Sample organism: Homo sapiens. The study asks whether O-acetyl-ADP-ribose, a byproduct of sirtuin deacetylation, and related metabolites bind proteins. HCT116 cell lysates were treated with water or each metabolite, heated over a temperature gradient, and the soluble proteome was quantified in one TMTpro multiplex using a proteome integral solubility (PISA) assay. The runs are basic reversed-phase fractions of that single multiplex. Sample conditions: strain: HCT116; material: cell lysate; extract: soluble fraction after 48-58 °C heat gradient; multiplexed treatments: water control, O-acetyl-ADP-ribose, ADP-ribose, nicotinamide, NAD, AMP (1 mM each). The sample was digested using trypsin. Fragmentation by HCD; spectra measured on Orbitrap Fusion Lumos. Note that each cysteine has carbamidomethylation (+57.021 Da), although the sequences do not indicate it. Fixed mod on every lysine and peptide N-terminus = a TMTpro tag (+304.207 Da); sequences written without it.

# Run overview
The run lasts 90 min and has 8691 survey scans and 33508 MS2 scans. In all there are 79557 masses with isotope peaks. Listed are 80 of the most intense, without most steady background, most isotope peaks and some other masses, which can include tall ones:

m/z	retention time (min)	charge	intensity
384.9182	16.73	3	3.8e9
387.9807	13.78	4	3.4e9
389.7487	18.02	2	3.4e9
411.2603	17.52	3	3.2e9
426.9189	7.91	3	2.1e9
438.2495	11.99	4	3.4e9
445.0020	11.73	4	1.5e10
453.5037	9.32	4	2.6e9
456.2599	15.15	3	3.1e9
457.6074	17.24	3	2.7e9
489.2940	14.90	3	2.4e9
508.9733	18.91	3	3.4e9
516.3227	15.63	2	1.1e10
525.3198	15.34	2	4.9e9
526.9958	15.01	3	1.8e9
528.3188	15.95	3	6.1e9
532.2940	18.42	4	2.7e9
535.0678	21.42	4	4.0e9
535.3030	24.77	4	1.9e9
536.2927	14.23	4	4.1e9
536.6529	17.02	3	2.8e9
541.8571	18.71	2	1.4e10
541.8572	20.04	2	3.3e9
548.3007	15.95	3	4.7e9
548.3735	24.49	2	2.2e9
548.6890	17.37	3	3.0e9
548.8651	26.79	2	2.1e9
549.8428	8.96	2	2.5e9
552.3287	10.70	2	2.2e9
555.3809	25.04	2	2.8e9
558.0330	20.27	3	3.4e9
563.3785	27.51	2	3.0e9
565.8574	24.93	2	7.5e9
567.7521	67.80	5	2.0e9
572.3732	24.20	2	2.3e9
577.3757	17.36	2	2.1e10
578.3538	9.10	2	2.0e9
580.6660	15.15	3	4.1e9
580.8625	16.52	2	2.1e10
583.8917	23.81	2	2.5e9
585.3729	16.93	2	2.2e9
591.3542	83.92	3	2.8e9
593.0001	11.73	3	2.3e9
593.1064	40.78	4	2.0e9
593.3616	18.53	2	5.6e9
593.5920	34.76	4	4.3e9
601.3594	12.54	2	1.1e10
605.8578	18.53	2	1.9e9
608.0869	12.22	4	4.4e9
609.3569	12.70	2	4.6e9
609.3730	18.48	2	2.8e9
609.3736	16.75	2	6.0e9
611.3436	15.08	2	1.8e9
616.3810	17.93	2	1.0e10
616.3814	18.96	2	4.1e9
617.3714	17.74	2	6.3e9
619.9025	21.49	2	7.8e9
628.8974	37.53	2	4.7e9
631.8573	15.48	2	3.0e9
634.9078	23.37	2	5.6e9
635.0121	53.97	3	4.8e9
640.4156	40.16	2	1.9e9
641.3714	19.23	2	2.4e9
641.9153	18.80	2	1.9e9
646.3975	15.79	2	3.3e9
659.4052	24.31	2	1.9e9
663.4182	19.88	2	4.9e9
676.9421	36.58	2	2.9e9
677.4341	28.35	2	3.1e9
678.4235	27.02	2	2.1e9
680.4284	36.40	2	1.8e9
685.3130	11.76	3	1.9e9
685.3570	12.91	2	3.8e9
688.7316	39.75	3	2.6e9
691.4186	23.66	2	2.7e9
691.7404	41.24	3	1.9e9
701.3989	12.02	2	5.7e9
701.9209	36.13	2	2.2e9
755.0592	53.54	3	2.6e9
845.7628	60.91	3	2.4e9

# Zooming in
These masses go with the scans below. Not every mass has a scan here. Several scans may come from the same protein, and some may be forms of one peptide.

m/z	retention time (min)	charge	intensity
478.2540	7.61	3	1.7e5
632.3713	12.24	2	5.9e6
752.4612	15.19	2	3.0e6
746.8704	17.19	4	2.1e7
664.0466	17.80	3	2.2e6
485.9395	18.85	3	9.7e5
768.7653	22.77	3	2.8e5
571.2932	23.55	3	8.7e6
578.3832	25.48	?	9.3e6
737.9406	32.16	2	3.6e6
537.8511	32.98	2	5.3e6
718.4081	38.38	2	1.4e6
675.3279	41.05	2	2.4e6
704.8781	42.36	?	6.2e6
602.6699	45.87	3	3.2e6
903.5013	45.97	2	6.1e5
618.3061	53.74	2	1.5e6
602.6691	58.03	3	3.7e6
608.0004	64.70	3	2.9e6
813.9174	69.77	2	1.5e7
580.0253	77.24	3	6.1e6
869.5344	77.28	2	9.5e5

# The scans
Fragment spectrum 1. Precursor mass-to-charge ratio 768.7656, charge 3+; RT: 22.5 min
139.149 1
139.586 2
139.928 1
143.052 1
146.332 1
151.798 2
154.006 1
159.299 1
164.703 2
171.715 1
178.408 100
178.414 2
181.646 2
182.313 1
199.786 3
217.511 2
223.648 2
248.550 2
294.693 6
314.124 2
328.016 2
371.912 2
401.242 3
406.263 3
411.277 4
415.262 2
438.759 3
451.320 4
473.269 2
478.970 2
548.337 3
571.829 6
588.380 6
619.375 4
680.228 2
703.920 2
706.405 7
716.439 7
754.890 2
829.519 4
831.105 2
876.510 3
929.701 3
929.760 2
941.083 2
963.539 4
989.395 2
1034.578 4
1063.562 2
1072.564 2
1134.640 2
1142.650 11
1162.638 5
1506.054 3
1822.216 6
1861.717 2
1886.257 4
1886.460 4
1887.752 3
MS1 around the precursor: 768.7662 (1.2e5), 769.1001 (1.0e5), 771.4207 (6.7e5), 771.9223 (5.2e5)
Assigned peaks: 1142.650 y8, 706.405 b5, 716.439 y4, 294.693 y2²⁺, 588.380 y2, 571.829 y8²⁺, 1162.638 b10, 829.519 y5, 451.320 y1, 619.375 b4, 963.539 b8, 1034.578 b9, 406.263 b1, 876.510 b7, 548.337 b3, 1134.640 a10, 415.262 y5²⁺
Proposed peptide: TAAASLGSAQPTDLGAHK
Probability correct: 99%

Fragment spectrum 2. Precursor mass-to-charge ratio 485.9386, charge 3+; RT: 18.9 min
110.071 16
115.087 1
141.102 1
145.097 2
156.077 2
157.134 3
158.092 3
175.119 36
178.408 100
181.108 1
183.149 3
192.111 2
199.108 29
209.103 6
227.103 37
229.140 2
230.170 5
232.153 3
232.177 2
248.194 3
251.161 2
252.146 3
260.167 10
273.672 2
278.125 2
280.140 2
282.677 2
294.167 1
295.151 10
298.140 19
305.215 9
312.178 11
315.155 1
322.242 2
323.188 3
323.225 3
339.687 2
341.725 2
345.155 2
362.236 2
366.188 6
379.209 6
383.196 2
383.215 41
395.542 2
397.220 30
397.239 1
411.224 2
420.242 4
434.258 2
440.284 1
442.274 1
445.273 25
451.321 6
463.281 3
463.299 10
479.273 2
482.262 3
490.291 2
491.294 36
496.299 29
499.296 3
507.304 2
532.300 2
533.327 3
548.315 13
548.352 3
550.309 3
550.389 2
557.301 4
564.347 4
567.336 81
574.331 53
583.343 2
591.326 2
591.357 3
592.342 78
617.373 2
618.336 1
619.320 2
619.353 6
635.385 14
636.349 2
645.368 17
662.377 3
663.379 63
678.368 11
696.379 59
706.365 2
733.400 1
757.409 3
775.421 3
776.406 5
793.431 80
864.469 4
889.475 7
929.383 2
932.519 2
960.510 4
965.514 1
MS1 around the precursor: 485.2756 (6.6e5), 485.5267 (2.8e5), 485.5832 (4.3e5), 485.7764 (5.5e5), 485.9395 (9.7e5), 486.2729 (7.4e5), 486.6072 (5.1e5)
Assigned peaks: 567.336 y5, 793.431 y7, 592.342 b2, 663.379 b3, 696.379 y6, 574.331 b2-H2O, 383.215 y3, 227.103 int. PE, 491.294 b1, 175.119 y1, 397.220 y7²⁺, 199.108 int. PE-CO, 496.299 y4, 298.140 int. APE, 645.368 b3-H2O, 110.071 imm. H, 635.385 a3, 678.368 y6-H2O, 312.178 y2, 295.151 y2-NH3, 463.299 a1, 305.215 tag ion, 889.475 b5, 209.103 int. AH, 366.188 y3-NH3, 776.406 y7-NH3, 864.469 y8, 960.510 b6, 564.347 a2, 158.092 y1-NH3, 775.421 y7-H2O, 550.309 y5-NH3, 482.262 int. PEAIA, 479.273 y4-NH3, 411.224 int. PEAI, 619.320 int. PEAIAH, 192.111 y3²⁺, 932.519 a6, 339.687 y6-H2O²⁺, 294.167 y2-H2O, 965.514 y9, 181.108 int. AH-CO
Proposed peptide: WTAPEAIAHR
Probability correct: 99%

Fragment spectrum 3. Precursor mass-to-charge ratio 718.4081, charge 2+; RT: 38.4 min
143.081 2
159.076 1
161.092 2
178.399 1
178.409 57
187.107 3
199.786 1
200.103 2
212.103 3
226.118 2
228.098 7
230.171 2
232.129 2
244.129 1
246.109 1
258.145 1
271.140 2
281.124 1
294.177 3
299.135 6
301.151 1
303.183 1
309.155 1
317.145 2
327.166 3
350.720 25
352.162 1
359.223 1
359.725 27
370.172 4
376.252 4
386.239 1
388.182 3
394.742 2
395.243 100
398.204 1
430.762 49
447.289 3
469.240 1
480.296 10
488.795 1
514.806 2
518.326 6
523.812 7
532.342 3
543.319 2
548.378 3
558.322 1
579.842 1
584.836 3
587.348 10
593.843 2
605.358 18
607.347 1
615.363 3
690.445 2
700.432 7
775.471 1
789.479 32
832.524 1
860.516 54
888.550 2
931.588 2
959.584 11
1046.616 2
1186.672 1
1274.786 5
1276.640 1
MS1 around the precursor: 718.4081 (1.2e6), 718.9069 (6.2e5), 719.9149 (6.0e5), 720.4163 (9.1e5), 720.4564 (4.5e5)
Assigned peaks: 860.516 b7, 789.479 b6, 605.358 b4, 959.584 b8, 587.348 b4-H2O, 700.432 b5-H2O, 228.098 int. SGT-H2O, 518.326 b3, 376.252 b1, 447.289 b2, 1046.616 b9, 317.145 int. SGTA, 161.092 y2, 143.081 y2-H2O, 931.588 a8, 226.118 int. VSG-H2O, 232.129 y3, 301.151 int. GTAA, 832.524 a7, 244.129 int. VSG, 246.109 int. SGT, 1186.672 b11-H2O, 258.145 int. AVS
Proposed peptide: AAASLAAVSGTAAA
Probability correct: 99%

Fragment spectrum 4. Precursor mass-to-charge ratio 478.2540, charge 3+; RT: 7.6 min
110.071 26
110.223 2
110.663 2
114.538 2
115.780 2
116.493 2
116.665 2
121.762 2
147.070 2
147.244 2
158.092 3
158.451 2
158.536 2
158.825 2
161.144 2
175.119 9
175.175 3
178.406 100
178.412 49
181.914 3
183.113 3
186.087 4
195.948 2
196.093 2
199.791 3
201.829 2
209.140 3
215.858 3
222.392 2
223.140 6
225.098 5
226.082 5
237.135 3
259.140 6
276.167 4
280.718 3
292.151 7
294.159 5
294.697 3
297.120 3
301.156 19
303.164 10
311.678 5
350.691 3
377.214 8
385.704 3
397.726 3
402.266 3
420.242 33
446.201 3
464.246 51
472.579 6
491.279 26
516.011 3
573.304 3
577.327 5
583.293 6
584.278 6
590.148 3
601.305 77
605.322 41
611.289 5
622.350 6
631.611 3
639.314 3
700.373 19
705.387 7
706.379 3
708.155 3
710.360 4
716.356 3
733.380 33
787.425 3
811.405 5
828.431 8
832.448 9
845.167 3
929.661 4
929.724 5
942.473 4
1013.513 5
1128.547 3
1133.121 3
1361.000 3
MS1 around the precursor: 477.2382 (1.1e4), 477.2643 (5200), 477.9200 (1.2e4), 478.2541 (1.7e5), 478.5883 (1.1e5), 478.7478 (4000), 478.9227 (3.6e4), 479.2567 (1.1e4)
Assigned peaks: 601.305 y5, 464.246 y4, 605.322 b3, 733.380 b4, 420.242 b1, 110.071 imm. H, 491.279 b2, 700.373 y6, 301.156 y5²⁺, 175.119 y1, 832.448 b5, 828.431 y7, 377.214 y3, 292.151 y5-H2O²⁺, 705.387 a4, 584.278 y5-NH3, 583.293 y5-H2O, 259.140 y2-NH3, 472.579 p-NH3³⁺, 1013.513 y9, 225.098 int. HS, 811.405 y7-NH3, 577.327 a3, 276.167 y2, 186.087 int. AN, 942.473 y8, 158.092 y1-NH3, 716.356 b4-NH3, 237.135 int. VH, 209.140 int. VH-CO, 350.691 y6²⁺
Proposed peptide: DANQVHSTTR
Probability correct: 99%

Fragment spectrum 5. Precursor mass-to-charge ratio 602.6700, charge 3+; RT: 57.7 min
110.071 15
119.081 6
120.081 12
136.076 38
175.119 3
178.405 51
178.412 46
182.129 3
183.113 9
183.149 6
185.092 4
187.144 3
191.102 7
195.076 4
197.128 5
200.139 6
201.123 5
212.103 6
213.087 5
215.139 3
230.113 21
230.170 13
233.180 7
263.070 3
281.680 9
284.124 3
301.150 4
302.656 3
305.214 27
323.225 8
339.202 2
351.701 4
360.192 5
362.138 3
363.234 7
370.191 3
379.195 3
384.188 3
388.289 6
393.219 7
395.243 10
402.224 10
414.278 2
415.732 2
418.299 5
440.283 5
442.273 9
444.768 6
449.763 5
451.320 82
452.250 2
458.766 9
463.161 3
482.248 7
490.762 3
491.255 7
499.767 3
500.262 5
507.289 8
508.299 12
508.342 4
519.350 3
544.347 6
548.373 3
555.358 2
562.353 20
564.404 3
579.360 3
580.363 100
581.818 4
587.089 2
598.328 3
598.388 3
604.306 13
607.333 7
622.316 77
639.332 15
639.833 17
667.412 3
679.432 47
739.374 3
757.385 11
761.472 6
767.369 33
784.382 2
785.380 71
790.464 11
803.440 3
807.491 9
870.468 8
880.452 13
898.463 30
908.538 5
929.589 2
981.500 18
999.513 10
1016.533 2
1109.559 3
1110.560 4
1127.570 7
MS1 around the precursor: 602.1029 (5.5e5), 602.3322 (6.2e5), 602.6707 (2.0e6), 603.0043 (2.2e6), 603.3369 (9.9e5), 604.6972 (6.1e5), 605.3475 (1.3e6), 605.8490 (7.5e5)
Assigned peaks: 580.363 y2, 451.320 y1, 622.316 b2, 785.380 b3, 679.432 y3, 136.076 imm. Y, 767.369 b3-H2O, 898.463 b4, 305.214 tag ion, 230.113 int. TQ, 562.353 y2-H2O, 981.500 b5-H2O, 880.452 b4-H2O, 604.306 b2-H2O, 757.385 a3, 790.464 y4-NH3, 395.243 y4-H2O²⁺, 999.513 b5, 281.680 y2-H2O²⁺, 807.491 y4, 507.289 b1, 870.468 a4, 1127.570 b6, 212.103 int. TQ-H2O, 197.128 int. LT-H2O, 908.538 y5, 1110.560 b6-H2O 13C, 1109.559 b6-H2O, 215.139 int. LT, 187.144 int. LT-CO
Proposed peptide: W[Oxidation]DYLTQVEK
Probability correct: 90%

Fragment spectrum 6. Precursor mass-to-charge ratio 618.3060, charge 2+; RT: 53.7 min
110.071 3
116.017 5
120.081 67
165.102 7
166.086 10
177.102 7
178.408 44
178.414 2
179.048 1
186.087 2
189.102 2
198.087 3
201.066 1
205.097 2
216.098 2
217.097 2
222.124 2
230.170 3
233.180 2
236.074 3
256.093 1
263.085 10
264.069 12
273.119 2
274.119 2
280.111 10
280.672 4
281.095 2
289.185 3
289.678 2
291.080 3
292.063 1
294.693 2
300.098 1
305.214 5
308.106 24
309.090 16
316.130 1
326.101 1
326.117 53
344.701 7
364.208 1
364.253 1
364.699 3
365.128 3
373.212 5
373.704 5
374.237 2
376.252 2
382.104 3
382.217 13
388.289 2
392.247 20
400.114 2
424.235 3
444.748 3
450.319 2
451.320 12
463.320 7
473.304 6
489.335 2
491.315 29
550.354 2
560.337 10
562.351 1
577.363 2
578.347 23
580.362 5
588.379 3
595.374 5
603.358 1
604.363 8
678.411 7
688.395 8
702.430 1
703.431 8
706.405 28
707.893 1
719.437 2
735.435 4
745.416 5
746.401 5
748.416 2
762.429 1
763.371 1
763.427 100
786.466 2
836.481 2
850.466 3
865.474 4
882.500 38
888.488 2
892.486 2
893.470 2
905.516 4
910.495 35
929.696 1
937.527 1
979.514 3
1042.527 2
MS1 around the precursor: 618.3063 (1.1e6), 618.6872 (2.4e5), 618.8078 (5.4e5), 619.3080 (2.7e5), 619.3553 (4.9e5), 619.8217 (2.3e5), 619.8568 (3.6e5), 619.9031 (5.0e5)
Assigned peaks: 763.427 b5, 120.081 imm. F, 326.117 y2, 882.500 a6, 910.495 b6, 491.315 b2, 706.405 b4, 308.106 y2-H2O, 578.347 b3, 392.247 b1, 166.086 y1, 560.337 b3-H2O, 688.395 b4-H2O, 177.102 int. GF-CO, 678.411 a4, 463.320 a2, 473.304 b2-H2O, 745.416 b5-H2O, 305.214 tag ion, 746.401 b5-NH3, 735.435 a5, 198.087 int. SQ-H2O, 365.128 int. GFC, 273.119 int. SQG, 216.098 int. SQ, 893.470 b6-NH3, 186.087 int. QG, 550.354 a3, 205.097 int. GF, 892.486 b6-H2O, 364.253 a1
Proposed peptide: SVSQGFCF
Probability correct: 99%

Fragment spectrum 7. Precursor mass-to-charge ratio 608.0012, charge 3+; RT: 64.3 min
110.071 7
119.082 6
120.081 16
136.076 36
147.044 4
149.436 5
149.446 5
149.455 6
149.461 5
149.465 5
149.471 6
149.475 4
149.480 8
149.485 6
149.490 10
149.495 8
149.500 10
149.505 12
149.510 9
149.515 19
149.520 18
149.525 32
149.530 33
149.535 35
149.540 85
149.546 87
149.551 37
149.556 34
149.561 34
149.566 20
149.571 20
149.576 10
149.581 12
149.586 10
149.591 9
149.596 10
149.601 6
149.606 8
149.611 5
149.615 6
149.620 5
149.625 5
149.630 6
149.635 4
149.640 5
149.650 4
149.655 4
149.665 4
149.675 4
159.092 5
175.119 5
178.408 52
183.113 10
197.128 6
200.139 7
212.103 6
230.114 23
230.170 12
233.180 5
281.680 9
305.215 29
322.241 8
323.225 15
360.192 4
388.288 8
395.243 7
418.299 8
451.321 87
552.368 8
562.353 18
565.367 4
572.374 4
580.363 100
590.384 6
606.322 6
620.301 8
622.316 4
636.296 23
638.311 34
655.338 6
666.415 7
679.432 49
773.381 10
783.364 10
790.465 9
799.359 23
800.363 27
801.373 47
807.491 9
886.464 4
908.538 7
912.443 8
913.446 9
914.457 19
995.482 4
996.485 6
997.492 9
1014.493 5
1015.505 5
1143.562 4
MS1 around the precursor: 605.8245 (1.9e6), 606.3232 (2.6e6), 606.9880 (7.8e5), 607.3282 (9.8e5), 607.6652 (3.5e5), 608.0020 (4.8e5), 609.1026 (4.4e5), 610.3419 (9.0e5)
Against scan 5, the neutral mass is about 15.99 Da heavier. Recurring here: scan 5's y1, y2, y3, y4 and y5. Shifted by that mass: that scan's b2 to 638.311, b3 to 801.373, b4 to 914.457, b5 to 1015.505, b6 to 1143.562.
Assigned peaks: 580.363 y2, 451.321 y1, 679.432 y3, 801.373 b3, 136.076 imm. Y, 638.311 b2, 305.215 tag ion, 914.457 b4, 562.353 y2-H2O, 773.381 a3, 783.364 b3-H2O, 997.492 b5-H2O, 790.465 y4-NH3, 281.680 y2-H2O²⁺, 807.491 y4, 620.301 b2-H2O, 395.243 y4-H2O²⁺, 908.538 y5, 1015.505 b5, 159.092 imm. W, 886.464 a4, 1143.562 b6
Proposed peptide: W[Dioxidation]DYLTQVEK
Probability correct: 90%

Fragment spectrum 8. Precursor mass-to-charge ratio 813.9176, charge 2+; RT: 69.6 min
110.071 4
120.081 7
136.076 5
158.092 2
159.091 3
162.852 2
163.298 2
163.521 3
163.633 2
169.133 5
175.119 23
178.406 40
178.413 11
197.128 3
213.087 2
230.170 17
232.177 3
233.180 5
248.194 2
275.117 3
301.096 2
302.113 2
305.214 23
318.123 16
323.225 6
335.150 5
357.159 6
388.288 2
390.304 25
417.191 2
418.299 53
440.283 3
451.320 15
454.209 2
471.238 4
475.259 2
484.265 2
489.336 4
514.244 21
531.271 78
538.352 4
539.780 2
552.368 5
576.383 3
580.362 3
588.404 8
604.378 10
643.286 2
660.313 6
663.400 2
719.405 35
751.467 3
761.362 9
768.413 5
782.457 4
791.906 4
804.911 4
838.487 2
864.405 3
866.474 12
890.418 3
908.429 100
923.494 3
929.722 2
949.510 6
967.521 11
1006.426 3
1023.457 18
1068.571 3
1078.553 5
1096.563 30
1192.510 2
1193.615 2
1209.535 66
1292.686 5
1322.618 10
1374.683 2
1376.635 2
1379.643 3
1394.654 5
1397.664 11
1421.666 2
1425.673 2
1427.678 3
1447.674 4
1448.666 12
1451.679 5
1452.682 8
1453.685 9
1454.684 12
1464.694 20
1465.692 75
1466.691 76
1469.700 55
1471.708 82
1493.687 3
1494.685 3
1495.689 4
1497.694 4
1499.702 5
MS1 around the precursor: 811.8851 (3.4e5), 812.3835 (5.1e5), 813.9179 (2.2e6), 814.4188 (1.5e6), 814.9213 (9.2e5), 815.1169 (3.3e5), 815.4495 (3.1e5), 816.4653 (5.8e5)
Assigned peaks: 908.429 y7, 531.271 y4, 1209.535 y9, 418.299 b1, 719.405 b3, 1096.563 b6, 390.304 a1, 175.119 y1, 305.214 tag ion, 514.244 y4-NH3, 1023.457 y8, 318.123 y2-NH3, 866.474 b4, 967.521 b5, 604.378 b2, 761.362 y6, 120.081 imm. F, 660.313 y5, 357.159 int. PVC, 949.510 b5-H2O, 1078.553 b6-H2O, 169.133 int. PV-CO, 335.150 y2, 1292.686 b8, 804.911 p-H2O²⁺, 197.128 int. PV, 1068.571 a6, 1006.426 y8-NH3, 159.091 imm. W, 576.383 a2, 890.418 y7-H2O, 158.092 y1-NH3, 1192.510 y9-NH3, 1193.615 b7, 302.113 int. WD, 643.286 y5-NH3, 417.191 y3-NH3
Proposed peptide: IWDFTEPVCR
Probability correct: 99%

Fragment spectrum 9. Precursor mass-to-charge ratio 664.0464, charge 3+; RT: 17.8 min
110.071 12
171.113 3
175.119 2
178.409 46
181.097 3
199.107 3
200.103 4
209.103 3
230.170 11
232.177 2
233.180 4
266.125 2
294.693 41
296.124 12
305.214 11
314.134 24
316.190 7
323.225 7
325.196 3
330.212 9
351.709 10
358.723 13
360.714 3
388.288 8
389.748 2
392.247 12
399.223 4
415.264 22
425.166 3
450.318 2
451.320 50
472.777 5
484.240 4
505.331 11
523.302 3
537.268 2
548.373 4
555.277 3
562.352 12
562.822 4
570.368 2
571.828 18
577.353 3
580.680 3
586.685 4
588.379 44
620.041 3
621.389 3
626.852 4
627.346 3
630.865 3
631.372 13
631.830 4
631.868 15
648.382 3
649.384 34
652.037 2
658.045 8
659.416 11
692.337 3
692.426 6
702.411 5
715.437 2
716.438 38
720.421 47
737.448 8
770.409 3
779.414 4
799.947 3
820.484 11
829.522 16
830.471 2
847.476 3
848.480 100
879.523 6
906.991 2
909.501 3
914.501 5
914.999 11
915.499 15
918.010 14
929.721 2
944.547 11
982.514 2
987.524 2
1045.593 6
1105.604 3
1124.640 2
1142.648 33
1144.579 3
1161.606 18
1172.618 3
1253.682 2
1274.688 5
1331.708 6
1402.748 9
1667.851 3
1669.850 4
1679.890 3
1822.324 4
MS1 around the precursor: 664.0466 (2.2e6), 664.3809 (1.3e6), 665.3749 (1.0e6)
Against scan 1, this peptide measures about 314.16 Da lighter. Recurring here: scan 1's y1, y2, y2²⁺, y4, y5, y5²⁺, y8 and y8²⁺. Moved by the same mass: that scan's b5 to 392.247 (b1 here), b7 to 562.352 (b3 here), b8 to 649.384 (b4 here), b9 to 720.421 (b5 here), b10 to 848.480 (b6 here).
Assigned peaks: 848.480 b6, 451.320 y1, 720.421 b5, 588.379 y2, 294.693 y2²⁺, 716.438 y4, 649.384 b4, 1142.648 y8, 314.134 int. PTD, 415.264 y5²⁺, 571.828 y8²⁺, 1161.606 b9, 829.522 y5, 631.372 b4-H2O, 358.723 y4²⁺, 392.247 b1, 110.071 imm. H, 562.352 b3, 296.124 int. PTD-H2O, 505.331 b2, 659.416 y3, 944.547 y6, 820.484 a6, 305.214 tag ion, 1402.748 b12, 330.212 y3²⁺, 658.045 p-H2O³⁺, 1045.593 y7, 1331.708 b11, 692.426 a5, 702.411 b5-H2O, 472.777 y6²⁺, 1274.688 b10, 562.822 y8-H2O²⁺, 484.240 int. PTDLG, 626.852 y9-H2O²⁺, 200.103 int. AQ, 199.107 int. PT, 555.277 int. PTDLGA, 627.346 y9-NH3²⁺, 621.389 a4, 1144.579 b9-NH3, 770.409 b13²⁺, 181.097 int. PT-H2O, 799.947 y13²⁺, 523.302 y7²⁺, 171.113 int. LG, 209.103 int. AH, 1124.640 y8-H2O, 570.368 y2-H2O, 830.471 b6-H2O, 266.125 int. GAH, 1253.682 y9-NH3
Proposed peptide: SLGSAQPTDLGAHK
Probability correct: 99%

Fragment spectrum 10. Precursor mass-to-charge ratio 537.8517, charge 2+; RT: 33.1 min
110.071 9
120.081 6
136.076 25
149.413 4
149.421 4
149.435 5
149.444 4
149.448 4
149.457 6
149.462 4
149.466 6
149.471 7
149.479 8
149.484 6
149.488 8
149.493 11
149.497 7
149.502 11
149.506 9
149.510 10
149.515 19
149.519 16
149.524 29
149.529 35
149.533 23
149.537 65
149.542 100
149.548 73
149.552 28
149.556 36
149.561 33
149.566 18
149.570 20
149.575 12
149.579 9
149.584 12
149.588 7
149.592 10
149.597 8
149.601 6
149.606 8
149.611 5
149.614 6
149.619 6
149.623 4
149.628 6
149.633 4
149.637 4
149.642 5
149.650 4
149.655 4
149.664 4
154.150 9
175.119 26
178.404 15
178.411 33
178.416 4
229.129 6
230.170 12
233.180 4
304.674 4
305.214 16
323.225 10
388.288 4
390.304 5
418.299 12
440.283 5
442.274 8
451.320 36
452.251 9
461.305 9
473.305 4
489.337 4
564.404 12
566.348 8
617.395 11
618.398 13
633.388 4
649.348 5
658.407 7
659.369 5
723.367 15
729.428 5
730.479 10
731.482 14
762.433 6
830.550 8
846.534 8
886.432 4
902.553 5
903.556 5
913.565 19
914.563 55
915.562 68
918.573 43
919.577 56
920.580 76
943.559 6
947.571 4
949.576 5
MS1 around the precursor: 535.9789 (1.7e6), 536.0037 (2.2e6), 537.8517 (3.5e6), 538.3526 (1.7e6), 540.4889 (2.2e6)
Assigned peaks: 175.119 y1, 305.214 tag ion, 418.299 b1, 617.395 b3, 730.479 b4, 229.129 y2-NH3, 390.304 a1, 489.337 b2
Proposed peptide: IAQLVAR
Probability correct: 85%

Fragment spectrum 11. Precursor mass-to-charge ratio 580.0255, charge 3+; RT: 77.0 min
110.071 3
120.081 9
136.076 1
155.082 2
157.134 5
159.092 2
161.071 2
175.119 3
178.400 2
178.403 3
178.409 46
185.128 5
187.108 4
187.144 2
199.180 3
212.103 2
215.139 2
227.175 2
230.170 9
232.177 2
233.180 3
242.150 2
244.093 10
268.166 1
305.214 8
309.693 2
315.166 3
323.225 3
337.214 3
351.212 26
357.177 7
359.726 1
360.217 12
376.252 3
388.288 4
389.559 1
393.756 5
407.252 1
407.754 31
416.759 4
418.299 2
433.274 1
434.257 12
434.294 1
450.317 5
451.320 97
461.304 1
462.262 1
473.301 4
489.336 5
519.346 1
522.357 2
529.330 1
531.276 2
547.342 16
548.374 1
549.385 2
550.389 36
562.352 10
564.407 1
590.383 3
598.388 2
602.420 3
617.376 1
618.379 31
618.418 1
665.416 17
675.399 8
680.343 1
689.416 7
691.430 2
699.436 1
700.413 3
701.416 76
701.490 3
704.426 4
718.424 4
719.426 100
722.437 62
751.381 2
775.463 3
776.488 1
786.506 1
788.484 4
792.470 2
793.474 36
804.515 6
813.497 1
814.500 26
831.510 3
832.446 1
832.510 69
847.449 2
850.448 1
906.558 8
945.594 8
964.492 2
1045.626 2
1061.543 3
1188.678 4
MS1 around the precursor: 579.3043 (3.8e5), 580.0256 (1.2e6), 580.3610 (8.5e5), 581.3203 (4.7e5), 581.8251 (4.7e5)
Assigned peaks: 719.426 b4, 451.320 y1, 701.416 b4-H2O, 832.510 b5, 722.437 y4, 550.389 y2, 793.474 y5, 618.379 b3, 814.500 b5-H2O, 665.416 y3, 547.342 b2, 434.257 b1, 244.093 int. AGD, 945.594 b6, 906.558 y6, 305.214 tag ion, 357.177 int. LAGD, 804.515 a5, 185.128 int. IA, 157.134 int. IA-CO, 704.426 y4-H2O, 1188.678 b9, 590.383 a3, 775.463 y5-H2O, 199.180 int. IL-CO, 691.430 a4, 227.175 int. IL, 242.150 int. LAG, 187.144 int. TI-CO, 215.139 int. TI, 434.294 y1-NH3, 519.346 a2, 529.330 b2-H2O
Proposed peptide: EIATILAGDVK
Probability correct: 99%

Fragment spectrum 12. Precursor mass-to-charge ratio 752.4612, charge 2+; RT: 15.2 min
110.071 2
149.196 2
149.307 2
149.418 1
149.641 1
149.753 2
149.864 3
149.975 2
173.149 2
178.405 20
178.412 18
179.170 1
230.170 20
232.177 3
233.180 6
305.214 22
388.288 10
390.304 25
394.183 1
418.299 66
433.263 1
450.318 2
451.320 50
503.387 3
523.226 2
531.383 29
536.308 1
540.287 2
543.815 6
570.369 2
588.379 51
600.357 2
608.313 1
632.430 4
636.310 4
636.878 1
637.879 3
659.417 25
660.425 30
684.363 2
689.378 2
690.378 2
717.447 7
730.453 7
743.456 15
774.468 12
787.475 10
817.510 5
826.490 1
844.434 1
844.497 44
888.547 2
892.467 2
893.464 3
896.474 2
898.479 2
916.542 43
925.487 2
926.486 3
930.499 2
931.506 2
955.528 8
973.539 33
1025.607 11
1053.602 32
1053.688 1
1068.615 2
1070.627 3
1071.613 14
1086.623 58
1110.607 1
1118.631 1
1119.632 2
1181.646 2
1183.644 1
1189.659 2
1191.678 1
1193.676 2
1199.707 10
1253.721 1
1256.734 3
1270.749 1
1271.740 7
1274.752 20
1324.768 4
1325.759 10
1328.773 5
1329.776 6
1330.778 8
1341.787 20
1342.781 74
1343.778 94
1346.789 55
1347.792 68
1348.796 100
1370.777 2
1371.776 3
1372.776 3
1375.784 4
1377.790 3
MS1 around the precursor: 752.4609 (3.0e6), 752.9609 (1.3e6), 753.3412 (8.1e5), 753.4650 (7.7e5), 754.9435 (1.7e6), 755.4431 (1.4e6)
Assigned peaks: 418.299 b1, 1086.623 y8, 588.379 y2, 451.320 y1, 844.497 y6, 916.542 b7, 973.539 y7, 1053.602 b8, 660.425 b3, 531.383 b2, 390.304 a1, 659.417 y3, 305.214 tag ion, 743.456 p-H2O²⁺, 774.468 b5, 1025.607 a8, 787.475 y5, 955.528 y7-H2O, 730.453 y4, 717.447 b4, 543.815 y8²⁺, 632.430 a3, 503.387 a2, 888.547 a7, 1068.615 y8-H2O, 110.071 imm. H, 570.369 y2-H2O
Proposed peptide: IIEGGAAHK
Probability correct: 99%

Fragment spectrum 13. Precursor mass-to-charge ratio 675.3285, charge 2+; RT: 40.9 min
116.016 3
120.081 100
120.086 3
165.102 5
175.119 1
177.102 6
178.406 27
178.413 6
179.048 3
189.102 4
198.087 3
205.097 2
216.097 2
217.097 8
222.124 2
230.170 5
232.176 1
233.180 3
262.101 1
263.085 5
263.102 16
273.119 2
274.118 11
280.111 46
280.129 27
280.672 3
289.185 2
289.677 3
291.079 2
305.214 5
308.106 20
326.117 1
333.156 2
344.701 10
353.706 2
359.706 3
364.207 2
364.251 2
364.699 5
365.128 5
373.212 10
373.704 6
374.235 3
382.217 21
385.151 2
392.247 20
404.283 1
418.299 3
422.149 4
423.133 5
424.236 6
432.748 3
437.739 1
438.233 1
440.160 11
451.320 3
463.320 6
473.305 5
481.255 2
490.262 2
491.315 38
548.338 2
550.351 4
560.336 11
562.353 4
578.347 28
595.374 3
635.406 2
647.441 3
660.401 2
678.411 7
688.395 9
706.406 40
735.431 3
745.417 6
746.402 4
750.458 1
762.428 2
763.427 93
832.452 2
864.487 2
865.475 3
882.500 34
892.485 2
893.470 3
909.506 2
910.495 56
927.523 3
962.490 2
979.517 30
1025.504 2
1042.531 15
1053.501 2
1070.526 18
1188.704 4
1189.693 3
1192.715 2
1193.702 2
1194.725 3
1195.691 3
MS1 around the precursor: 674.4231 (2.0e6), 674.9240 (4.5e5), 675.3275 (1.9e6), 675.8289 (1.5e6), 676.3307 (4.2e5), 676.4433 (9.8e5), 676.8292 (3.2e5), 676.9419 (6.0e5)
Against scan 6, this peptide measures about 114.04 Da heavier. Recurring here: that scan's b1, b2, b3, b4, b5 and b6. Shifted by that mass: scan 6's y1 to 280.129 (y2 here), y2 to 440.160 (y3 here).
Assigned peaks: 120.081 imm. F, 763.427 b5, 910.495 b6, 280.111 int. FC-CO, 706.406 b4, 491.315 b2, 882.500 a6, 578.347 b3, 280.129 y2, 308.106 int. FC, 392.247 b1, 1070.526 b7, 263.102 y2-NH3, 1042.531 a7, 440.160 y3, 560.336 b3-H2O, 688.395 b4-H2O, 678.411 a4, 463.320 a2, 177.102 int. GF-CO, 745.417 b5-H2O, 423.133 y3-NH3, 365.128 int. GFC, 473.305 b2-H2O, 305.214 tag ion, 550.351 a3, 746.402 b5-NH3, 422.149 y3-H2O, 198.087 int. SQ-H2O, 735.431 a5, 893.470 b6-NH3, 216.097 int. SQ, 273.119 int. SQG, 364.251 a1, 205.097 int. GF, 333.156 int. QGF, 1053.501 b7-NH3, 892.485 b6-H2O
Proposed peptide: SVSQGFCFN
Probability correct: 99%

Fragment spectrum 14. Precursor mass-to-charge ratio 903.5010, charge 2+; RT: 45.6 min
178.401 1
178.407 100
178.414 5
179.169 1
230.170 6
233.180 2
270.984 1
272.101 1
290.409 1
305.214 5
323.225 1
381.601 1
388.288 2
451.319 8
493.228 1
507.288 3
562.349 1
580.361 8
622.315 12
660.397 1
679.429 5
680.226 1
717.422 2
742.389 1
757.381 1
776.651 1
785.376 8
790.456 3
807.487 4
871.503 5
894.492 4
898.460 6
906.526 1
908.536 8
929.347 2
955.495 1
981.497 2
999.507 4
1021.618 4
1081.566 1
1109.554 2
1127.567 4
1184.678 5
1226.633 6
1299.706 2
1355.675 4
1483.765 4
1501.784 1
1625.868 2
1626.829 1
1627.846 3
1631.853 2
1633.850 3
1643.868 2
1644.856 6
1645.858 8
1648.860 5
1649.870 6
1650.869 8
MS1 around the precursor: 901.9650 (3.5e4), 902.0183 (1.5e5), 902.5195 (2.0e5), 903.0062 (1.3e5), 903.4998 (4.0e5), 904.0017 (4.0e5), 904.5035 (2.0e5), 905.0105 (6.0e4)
The same neutral mass as scan 5, at another charge, but 12 min earlier. Recurring here: that scan's b4, b5, b6, y1, y2, y3, y4 and y5.
Assigned peaks: 622.315 b2, 451.319 y1, 908.536 y5, 580.361 y2, 785.376 b3, 898.460 b4, 1226.633 b7, 305.214 tag ion, 1184.678 y7, 679.429 y3, 1127.567 b6, 999.507 b5, 1021.618 y6, 894.492 p-H2O²⁺, 807.487 y4, 1355.675 b8, 507.288 b1, 790.456 y4-NH3, 1109.554 b6-H2O, 981.497 b5-H2O, 1299.706 y8, 757.381 a3, 562.349 y2-H2O, 493.228 int. DYLT
Proposed peptide: W[Oxidation]DYLTQVEK
Probability correct: 90%

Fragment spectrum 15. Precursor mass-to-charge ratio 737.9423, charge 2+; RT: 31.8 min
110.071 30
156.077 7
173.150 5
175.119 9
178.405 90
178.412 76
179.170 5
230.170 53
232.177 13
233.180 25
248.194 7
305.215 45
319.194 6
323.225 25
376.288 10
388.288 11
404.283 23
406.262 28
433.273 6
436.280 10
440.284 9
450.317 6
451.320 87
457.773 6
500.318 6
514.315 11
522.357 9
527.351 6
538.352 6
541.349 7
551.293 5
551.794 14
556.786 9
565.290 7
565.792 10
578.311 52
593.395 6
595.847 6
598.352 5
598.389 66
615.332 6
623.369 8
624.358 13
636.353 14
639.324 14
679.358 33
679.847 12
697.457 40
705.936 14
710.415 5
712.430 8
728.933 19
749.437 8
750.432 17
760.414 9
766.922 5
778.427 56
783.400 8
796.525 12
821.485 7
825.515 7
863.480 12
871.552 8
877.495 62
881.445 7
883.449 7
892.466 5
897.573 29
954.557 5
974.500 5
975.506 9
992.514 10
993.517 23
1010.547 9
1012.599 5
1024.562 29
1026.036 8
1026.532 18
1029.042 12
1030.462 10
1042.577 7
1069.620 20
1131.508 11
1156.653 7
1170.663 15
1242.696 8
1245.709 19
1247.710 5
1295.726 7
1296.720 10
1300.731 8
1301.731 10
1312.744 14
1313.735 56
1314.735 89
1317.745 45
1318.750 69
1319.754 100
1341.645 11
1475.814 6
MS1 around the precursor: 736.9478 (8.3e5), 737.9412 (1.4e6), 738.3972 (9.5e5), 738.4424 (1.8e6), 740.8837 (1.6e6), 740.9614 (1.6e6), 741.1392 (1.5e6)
Assigned peaks: 451.320 y1, 598.389 y2, 877.495 b6, 778.427 b5, 578.311 b3, 305.215 tag ion, 697.457 y3, 679.358 b4, 1024.562 b7, 897.573 y5, 406.262 b1, 1069.620 y7, 728.933 p-H2O²⁺, 750.432 a5, 796.525 y4, 760.414 b5-H2O, 440.284 y5-H2O²⁺, 1012.599 y6
Proposed peptide: TGDTVVFK
Probability correct: 99%

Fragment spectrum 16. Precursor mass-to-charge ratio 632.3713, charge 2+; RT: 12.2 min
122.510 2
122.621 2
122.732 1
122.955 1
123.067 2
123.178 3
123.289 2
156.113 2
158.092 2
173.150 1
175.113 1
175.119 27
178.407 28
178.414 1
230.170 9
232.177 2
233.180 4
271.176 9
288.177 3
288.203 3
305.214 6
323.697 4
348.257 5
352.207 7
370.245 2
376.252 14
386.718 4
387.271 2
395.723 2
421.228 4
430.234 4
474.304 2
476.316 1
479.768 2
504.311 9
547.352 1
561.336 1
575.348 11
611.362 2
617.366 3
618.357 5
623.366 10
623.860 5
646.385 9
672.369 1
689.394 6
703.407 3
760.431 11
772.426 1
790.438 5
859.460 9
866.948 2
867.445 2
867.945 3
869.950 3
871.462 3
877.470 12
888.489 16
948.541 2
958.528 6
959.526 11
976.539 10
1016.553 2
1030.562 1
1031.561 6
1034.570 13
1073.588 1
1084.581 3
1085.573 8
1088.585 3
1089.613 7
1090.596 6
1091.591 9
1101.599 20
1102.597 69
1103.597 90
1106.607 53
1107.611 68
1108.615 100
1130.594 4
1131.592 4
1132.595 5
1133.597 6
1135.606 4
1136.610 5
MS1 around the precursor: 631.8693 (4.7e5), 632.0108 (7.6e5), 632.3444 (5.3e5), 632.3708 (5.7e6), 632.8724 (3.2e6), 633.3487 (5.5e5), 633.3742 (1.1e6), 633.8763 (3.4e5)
Assigned peaks: 175.119 y1, 888.489 y9, 376.252 b1, 877.470 b7, 760.431 y8, 575.348 b3, 976.539 b8, 623.366 p-H2O²⁺, 504.311 b2, 646.385 b4, 271.176 y2-NH3, 859.460 b7-H2O, 1089.613 b9, 689.394 y7, 958.528 b8-H2O, 305.214 tag ion, 618.357 y6, 623.860 p-NH3²⁺, 348.257 a1, 790.438 b6, 871.462 y9-NH3, 703.407 b5, 288.203 y2, 387.271 y3, 158.092 y1-NH3, 948.541 a8, 370.245 y3-NH3, 474.304 y4, 561.336 y5, 476.316 a2, 772.426 b6-H2O, 672.369 y7-NH3, 547.352 a3
Proposed peptide: AQAAGSSVLR
Probability correct: 99%

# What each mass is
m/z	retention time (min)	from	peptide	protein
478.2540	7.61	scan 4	DANQVHSTTR	IRF2BP2
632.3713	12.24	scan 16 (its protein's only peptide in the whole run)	AQAAGSSVLR	KTI12 (rests on one peptide)
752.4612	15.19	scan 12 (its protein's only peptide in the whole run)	IIEGGAAHK	DLG1 (or a close relative) (rests on one peptide)
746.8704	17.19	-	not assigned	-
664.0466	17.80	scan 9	SLGSAQPTDLGAHK	IRF2BP2
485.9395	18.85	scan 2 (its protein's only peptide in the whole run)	WTAPEAIAHR	EPHA1 (rests on one peptide)
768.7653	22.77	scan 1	TAAASLGSAQPTDLGAHK	IRF2BP2
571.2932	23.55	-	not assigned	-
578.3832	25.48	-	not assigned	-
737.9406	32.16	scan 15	TGDTVVFK	ACSF3
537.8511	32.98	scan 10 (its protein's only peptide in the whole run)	IAQLVAR	TDRD7 (rests on one peptide)
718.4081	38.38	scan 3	AAASLAAVSGTAAA	IRF2BP2
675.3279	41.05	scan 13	SVSQGFCFN	SEPTIN6
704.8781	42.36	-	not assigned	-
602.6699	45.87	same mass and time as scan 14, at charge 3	W[Oxidation]DYLTQVEK	CACYBP
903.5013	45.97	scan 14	W[Oxidation]DYLTQVEK	CACYBP
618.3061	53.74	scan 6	SVSQGFCF	SEPTIN6
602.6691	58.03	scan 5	W[Oxidation]DYLTQVEK	CACYBP
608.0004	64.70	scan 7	W[Dioxidation]DYLTQVEK	CACYBP
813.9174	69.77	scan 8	IWDFTEPVCR	IRF2BP2
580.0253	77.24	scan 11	EIATILAGDVK	IRF2BP2 (or a close relative)
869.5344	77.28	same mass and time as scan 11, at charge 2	EIATILAGDVK	IRF2BP2 (or a close relative)

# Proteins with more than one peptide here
- Scans 1, 3, 4, 8, 9 and 11: 6 peptides of Interferon regulatory factor 2-binding protein 2 (IRF2BP2, Q7Z5L9). These scans cover residues 29-38, 209-236, 443-452 and 570-580 of its 587 residues. 1 of the peptides could also come from a close relative.
- Scans 6 and 13: 2 peptides of Septin-6 (SEPTIN6, Q14141). These scans cover residues 36-44 of its 434 residues.